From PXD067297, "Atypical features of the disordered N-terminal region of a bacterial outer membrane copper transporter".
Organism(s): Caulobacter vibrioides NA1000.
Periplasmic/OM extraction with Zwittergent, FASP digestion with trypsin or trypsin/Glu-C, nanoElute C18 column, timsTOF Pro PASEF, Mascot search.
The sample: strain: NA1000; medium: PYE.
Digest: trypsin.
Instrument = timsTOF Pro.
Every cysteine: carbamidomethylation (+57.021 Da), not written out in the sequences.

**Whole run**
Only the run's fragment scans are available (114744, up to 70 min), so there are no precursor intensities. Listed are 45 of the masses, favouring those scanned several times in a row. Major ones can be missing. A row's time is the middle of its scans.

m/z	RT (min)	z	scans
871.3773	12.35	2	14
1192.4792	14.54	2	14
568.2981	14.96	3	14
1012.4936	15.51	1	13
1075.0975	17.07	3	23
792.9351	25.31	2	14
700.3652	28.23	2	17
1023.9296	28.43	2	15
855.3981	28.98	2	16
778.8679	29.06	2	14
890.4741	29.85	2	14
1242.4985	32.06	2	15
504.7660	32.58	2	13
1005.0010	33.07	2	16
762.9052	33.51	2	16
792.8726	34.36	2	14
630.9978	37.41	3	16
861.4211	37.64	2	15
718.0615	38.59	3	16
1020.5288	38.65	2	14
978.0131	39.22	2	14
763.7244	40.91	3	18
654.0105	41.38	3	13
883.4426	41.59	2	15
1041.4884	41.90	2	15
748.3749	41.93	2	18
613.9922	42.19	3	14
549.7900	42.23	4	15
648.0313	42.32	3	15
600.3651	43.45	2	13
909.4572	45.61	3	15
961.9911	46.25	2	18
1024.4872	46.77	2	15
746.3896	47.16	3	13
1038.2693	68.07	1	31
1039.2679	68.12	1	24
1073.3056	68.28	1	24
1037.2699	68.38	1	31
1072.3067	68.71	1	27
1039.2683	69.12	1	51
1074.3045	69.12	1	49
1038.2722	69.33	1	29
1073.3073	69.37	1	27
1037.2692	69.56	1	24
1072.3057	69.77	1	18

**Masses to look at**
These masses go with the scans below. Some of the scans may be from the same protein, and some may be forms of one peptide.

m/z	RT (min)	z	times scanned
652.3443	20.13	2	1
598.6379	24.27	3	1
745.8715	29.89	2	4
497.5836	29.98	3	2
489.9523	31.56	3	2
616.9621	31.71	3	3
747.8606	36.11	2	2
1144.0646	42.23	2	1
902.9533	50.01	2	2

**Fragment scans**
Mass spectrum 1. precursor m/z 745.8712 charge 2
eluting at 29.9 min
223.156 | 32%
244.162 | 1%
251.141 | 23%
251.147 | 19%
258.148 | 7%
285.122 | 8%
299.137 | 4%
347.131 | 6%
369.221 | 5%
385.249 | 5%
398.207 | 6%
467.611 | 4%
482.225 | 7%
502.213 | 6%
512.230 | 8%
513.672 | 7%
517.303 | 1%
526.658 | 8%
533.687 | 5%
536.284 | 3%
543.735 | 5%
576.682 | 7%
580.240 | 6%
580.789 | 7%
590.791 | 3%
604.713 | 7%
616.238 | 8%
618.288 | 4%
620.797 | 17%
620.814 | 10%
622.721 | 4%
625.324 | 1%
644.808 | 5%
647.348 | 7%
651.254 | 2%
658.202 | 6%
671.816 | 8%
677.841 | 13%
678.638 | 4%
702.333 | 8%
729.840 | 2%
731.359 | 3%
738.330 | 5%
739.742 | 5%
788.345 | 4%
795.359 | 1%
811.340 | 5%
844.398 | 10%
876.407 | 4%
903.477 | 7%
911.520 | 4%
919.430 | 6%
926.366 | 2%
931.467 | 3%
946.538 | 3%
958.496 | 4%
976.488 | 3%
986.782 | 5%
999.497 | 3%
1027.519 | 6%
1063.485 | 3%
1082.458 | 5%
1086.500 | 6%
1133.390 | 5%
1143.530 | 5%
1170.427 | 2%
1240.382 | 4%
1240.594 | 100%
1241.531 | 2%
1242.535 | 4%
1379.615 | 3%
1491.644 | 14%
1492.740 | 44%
Peak labels: 618.288 is y4+ | 844.398 is y6+ +PE | 1086.500 is y8+ +EI | 1143.530 is y9+ +G | 1240.594 is y10+ +P | 620.797 is y10++ | 251.147 is b2+ +HI | 647.348 is b6+ | 223.156 is a2+
Candidate sequences:
1. HIPGEIPEWEQR | probable, 90%
Source protein: Putative NAD(P)H nitroreductase (CCNA_02736, A0A0H3CCZ5)

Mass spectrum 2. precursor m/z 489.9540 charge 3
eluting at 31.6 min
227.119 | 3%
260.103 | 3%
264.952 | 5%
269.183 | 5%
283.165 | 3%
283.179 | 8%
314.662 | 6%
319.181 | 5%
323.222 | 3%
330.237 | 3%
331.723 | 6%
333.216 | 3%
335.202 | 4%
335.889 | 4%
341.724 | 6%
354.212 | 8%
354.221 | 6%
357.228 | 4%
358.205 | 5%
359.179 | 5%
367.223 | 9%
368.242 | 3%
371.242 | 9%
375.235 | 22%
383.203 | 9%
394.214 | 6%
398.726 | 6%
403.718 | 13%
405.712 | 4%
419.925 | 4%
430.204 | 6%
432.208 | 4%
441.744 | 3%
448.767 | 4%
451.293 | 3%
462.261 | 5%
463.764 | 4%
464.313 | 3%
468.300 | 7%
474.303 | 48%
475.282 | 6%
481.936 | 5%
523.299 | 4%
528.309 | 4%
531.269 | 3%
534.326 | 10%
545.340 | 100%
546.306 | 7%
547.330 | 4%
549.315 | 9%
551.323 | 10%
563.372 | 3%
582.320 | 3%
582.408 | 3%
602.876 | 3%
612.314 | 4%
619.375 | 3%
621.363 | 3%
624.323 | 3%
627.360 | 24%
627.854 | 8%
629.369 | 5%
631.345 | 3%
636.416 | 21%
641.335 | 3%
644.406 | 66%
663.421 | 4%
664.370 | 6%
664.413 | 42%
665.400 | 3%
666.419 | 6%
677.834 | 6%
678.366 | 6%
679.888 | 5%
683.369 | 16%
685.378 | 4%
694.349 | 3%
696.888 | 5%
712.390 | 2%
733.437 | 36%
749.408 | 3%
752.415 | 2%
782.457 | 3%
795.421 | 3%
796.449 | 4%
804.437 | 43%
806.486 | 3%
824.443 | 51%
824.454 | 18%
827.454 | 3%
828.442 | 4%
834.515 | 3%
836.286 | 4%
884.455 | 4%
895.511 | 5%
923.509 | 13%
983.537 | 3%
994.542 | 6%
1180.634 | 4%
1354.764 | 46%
Peak labels: 375.235 is y3+ +ISR | 474.303 is y4+ +V | 545.340 is y5+ +A | 644.406 is y6+ +V | 804.437 is y7+ +C | 549.315 is y10++ +PPV | 627.360 is y11++ +R | 1354.764 is y12+ +T | 371.242 is b3+ +LTR | 468.300 is b4+ +P | 283.179 is b5++ +P | 664.413 is b6+ +V | 824.443 is b7+ +C | 923.509 is b8+ +V | 462.261 is b8++ | 994.542 is b9+ +A | 357.228 is y3-H2O+ | 358.205 is y3-NH3+ | 528.309 is y5-NH3+ | 394.214 is y7-NH3++ | 983.537 is y9-NH3+ | 354.212 is b3-NH3+ | 547.330 is b5-H2O+ | 403.718 is b7-H2O++ | 636.416 is a6+ | 796.449 is a7+
Candidate sequences:
1. LTRPPVCVAVISR | secure, 99%
Source protein: Putative NAD(P)H nitroreductase (CCNA_02736, A0A0H3CCZ5)

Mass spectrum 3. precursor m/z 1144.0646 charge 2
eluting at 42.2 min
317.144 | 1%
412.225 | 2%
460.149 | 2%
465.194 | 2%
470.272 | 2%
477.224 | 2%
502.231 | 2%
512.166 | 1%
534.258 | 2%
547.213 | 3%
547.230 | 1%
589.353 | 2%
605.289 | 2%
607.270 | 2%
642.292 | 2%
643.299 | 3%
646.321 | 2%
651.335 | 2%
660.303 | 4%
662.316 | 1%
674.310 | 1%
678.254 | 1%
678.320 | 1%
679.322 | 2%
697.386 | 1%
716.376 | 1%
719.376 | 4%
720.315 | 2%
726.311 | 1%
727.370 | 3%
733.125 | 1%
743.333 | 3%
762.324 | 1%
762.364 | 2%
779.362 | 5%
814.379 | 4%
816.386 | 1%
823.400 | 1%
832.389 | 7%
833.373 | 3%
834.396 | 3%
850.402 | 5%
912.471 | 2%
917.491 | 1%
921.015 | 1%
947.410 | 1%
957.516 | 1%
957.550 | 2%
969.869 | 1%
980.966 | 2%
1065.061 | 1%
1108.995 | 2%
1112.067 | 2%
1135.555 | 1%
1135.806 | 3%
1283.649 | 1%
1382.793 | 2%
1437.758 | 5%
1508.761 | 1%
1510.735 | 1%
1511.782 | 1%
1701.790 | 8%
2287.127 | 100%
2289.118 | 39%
Peak labels: 957.550 is y8+ | 1283.649 is y11+ +PND | 1437.758 is y13+ +PG | 719.376 is y13++ | 1508.761 is y14+ +A | 912.471 is y17++ +TLT | 317.144 is b4+ | 678.320 is b7+ +M[Oxidation]TL | 779.362 is b8+ +T | 850.402 is b9+ +A | 547.213 is b6-H2O+ | 660.303 is b7-H2O+ | 832.389 is b9-H2O+ | 1112.067 is parent-CH4SO++ | 1135.555 is parent-NH3++ | 2287.127 is parent+
Candidate sequences:
1. SASAM[Oxidation]TLTAPGPNDEQLGEILR | probable, 90%
Source protein: Putative NAD(P)H nitroreductase (CCNA_02736, A0A0H3CCZ5)

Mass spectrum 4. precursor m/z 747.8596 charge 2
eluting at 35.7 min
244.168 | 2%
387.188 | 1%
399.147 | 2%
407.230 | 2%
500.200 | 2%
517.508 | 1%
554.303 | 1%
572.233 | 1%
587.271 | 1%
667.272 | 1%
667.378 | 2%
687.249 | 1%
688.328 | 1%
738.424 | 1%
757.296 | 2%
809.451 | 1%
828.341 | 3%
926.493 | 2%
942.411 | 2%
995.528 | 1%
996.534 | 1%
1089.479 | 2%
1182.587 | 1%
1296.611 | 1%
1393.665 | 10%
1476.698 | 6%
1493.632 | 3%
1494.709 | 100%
Peak labels: 244.168 is y2+ +PK | 407.230 is y3+ +Y | 554.303 is y4+ +F | 667.378 is y5+ +L | 738.424 is y6+ +A | 809.451 is y7+ +A | 995.528 is y9+ +AD | 1296.611 is y12+ +DGE | 1393.665 is y13+ +P | 500.200 is b5+ | 757.296 is b8+ +ADA | 828.341 is b9+ +A | 688.328 is y13-H2O++ | 1494.709 is parent+ | 996.534 is y9+ M+1
Candidate sequences:
1. TPDGEADAALFYPK | secure, 99%
Source protein: Carboxymethylenebutenolidase (CCNA_02443, A0A0H3C9S8)

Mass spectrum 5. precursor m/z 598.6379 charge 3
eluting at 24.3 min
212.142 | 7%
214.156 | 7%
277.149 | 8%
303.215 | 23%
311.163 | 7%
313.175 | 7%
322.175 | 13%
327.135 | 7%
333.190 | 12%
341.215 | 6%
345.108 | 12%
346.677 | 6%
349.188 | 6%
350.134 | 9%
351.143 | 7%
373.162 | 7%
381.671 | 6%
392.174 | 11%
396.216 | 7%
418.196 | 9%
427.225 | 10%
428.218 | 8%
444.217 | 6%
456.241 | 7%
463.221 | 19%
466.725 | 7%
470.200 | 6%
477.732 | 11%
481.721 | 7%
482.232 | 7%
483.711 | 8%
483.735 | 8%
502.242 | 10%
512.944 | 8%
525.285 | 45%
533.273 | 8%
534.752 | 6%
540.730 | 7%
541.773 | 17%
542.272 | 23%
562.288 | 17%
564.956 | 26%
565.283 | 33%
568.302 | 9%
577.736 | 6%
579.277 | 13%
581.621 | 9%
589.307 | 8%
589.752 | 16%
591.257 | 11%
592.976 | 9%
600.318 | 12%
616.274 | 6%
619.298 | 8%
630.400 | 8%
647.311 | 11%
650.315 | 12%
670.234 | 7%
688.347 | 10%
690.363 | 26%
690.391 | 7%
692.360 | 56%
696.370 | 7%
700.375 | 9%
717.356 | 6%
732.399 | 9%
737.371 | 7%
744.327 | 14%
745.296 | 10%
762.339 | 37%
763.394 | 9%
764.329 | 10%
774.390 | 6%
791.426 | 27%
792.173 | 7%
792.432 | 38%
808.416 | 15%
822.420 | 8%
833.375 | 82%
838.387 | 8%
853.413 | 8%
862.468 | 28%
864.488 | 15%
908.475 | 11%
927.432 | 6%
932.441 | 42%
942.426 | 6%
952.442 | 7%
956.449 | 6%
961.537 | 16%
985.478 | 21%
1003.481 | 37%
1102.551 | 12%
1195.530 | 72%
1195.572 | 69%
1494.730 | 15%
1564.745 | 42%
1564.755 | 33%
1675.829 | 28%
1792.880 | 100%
Peak labels: 303.215 is y2+ +KR | 533.273 is y4+ +DD | 647.311 is y5+ +N | 762.339 is y6+ +D | 381.671 is y6++ | 833.375 is y7+ +A | 932.441 is y8+ +V | 466.725 is y8++ | 1003.481 is y9+ +A | 502.242 is y9++ | 1102.551 is y10+ +V | 1564.755 is y14+ | 564.956 is y15+++ +K | 579.277 is b5+ | 692.360 is b6+ +L | 791.426 is b7+ +V | 396.216 is b7++ | 862.468 is b8+ +A | 961.537 is b9+ +V | 744.327 is y6-H2O+ | 373.162 is y6-NH3++ | 985.478 is y9-H2O+ | 1675.829 is y15-NH3+ | 212.142 is b2-H2O+ | 350.134 is int ADY | 463.221 is int ADYL
Candidate sequences:
1. TKADYLVAVADNDDKR | secure, 99%
Source protein: Carboxymethylenebutenolidase (CCNA_02443, A0A0H3C9S8)

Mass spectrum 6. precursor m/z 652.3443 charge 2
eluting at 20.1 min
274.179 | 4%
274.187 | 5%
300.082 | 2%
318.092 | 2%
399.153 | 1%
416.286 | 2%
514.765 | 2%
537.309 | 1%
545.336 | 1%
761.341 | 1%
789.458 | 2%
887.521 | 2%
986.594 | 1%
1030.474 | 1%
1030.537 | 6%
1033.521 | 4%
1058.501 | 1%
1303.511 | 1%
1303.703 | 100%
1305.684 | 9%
Peak labels: 416.286 is y4+ | 887.521 is y8+ | 986.594 is y9+ +V | 537.309 is y10++ +S | 318.092 is b3+ +DDS | 1058.501 is b10+ | 300.082 is b3-H2O+ | 399.153 is b4-H2O+
Candidate sequences:
1. DDSVVEKDVAVK | probable, 90%
Source protein: Carboxymethylenebutenolidase (CCNA_02443, A0A0H3C9S8)

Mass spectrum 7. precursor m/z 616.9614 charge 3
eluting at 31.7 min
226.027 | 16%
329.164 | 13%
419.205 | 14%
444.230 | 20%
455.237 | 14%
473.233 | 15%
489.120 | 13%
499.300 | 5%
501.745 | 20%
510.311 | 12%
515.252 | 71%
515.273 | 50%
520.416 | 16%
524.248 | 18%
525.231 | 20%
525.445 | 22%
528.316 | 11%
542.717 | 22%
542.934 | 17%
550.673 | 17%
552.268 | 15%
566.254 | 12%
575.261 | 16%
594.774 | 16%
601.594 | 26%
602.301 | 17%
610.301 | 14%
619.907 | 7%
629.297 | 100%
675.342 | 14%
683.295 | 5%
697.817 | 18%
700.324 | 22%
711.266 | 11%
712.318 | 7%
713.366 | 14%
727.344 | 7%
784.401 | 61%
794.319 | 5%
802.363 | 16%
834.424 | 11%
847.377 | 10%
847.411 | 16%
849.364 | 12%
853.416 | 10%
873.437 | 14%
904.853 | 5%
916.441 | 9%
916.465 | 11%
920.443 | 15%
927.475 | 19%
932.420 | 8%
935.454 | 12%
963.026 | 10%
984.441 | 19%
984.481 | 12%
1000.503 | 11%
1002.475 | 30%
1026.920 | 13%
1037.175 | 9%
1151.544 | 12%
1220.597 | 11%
Peak labels: 515.252 is y4+ | 629.297 is y5+ +N | 700.324 is y6+ +A | 847.411 is y7+ +F | 713.366 is b7+ | 784.401 is b8+ +A | 1002.475 is b10+ +MS | 501.745 is b10++ | 1220.597 is b12+ +FA | 916.441 is y8-H2O+ | 984.481 is b10-H2O+
Candidate sequences:
1. KAPVMEGAMSFANPQDR | probable, 90%
Source protein: Carboxymethylenebutenolidase (CCNA_02443, A0A0H3C9S8)

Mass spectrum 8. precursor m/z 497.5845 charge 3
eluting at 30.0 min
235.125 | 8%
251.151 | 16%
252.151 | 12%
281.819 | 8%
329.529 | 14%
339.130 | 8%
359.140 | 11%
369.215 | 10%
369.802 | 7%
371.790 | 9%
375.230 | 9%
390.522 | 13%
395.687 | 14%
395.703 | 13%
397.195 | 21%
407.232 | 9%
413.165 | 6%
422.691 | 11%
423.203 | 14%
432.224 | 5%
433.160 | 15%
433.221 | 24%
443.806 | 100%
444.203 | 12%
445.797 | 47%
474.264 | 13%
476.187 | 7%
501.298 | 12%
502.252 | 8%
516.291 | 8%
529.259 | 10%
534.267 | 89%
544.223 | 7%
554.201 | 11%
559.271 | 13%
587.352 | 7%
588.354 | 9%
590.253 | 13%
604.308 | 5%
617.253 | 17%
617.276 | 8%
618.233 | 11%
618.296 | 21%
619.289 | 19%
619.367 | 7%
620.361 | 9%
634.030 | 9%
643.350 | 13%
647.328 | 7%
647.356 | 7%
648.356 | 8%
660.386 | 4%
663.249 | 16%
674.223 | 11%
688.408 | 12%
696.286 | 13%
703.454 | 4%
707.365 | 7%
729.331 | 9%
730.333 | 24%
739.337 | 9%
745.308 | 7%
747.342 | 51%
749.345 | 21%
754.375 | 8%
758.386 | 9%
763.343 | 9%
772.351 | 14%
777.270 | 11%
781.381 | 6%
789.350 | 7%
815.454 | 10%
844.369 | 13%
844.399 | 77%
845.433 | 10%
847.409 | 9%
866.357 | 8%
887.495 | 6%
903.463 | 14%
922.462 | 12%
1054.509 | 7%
The same neutral mass as scan 1, at another charge and at about the same time. The peaks in common include that scan's b2+, b6+, y4+ and y6+.
Peak labels: 432.224 is y3+ +EQR | 618.296 is y4+ +W | 747.342 is y5+ +E | 844.399 is y6+ +P | 251.151 is b2+ +HI | 534.267 is b5+ +PGE | 647.356 is b6+ +I | 729.331 is y5-H2O+
Candidate sequences:
1. HIPGEIPEWEQR | secure, 99%
Source protein: Putative NAD(P)H nitroreductase (CCNA_02736, A0A0H3CCZ5)

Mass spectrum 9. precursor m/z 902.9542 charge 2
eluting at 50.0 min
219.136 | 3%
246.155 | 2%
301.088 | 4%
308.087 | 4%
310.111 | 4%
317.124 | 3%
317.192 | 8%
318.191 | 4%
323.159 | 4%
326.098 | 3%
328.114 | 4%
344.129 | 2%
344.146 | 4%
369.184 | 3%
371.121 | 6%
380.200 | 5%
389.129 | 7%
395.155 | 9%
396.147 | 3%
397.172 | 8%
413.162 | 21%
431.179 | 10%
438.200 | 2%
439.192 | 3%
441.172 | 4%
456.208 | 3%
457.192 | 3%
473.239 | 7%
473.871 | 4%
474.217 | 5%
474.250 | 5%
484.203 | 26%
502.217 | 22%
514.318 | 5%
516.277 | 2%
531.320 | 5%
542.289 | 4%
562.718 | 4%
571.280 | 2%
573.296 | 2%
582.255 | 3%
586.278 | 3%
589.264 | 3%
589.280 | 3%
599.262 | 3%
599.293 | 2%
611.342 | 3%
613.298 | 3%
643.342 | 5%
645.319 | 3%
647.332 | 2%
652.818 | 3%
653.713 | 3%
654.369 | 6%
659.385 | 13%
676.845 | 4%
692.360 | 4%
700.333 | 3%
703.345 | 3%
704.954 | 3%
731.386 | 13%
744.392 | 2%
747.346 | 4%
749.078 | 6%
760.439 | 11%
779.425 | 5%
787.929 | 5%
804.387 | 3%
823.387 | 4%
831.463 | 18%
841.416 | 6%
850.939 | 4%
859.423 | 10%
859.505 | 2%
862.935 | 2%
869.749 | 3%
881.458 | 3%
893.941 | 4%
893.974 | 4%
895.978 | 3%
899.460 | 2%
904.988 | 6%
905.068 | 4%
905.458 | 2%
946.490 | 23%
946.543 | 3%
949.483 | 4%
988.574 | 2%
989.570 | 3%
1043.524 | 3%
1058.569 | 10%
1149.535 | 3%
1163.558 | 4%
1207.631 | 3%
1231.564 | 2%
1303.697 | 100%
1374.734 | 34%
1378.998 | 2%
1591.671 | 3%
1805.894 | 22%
Peak labels: 246.155 is y2+ +AR | 317.192 is y3+ +A | 531.320 is y5+ +TL | 659.385 is y6+ +Q | 760.439 is y7+ +T | 831.463 is y8+ +A | 946.490 is y9+ +D | 1303.697 is y12+ +PFL | 1374.734 is y13+ +A | 731.386 is y14++ +S | 787.929 is y15++ +L | 344.146 is b3+ +DDL | 431.179 is b4+ +S | 502.217 is b5+ +A | 599.262 is b6+ +P | 859.423 is b8+ +FL | 643.342 is y12-H2O++ | 779.425 is y15-NH3++ | 413.162 is b4-H2O+ | 484.203 is b5-H2O+ | 841.416 is b8-H2O+ | 474.217 is a5+ | 893.941 is parent-H2O++ | 473.239 is int PFLD | 645.319 is int PFLDAT
Candidate sequences:
1. DDLSAPFLDATQTLAAR | secure, 99%
Source protein: Aspartate racemase (CCNA_02113, A0A0H3C877)

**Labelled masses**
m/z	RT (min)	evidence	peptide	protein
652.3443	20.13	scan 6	DDSVVEKDVAVK	Carboxymethylenebutenolidase (A0A0H3C9S8)
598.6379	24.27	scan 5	TKADYLVAVADNDDKR	Carboxymethylenebutenolidase (A0A0H3C9S8)
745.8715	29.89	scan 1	HIPGEIPEWEQR	Putative NAD(P)H nitroreductase (A0A0H3CCZ5)
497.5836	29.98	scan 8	HIPGEIPEWEQR	Putative NAD(P)H nitroreductase (A0A0H3CCZ5)
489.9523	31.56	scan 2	LTRPPVCVAVISR	Putative NAD(P)H nitroreductase (A0A0H3CCZ5)
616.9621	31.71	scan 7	KAPVMEGAMSFANPQDR	Carboxymethylenebutenolidase (A0A0H3C9S8)
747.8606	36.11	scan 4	TPDGEADAALFYPK	Carboxymethylenebutenolidase (A0A0H3C9S8)
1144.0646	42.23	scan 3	SASAM[Oxidation]TLTAPGPNDEQLGEILR	Putative NAD(P)H nitroreductase (A0A0H3CCZ5)
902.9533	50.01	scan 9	DDLSAPFLDATQTLAAR	Aspartate racemase (A0A0H3C877)

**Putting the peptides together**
- Scans 1, 2, 3 and 8: 3 peptides of Putative NAD(P)H nitroreductase (CCNA_02736, A0A0H3CCZ5). These scans cover residues 32-53 and 104-128 of its 204 residues.
- Scans 4, 5, 6 and 7: 4 peptides of Carboxymethylenebutenolidase (CCNA_02443, A0A0H3C9S8). These scans cover residues 38-63, 109-125 and 212-227 of its 286 residues.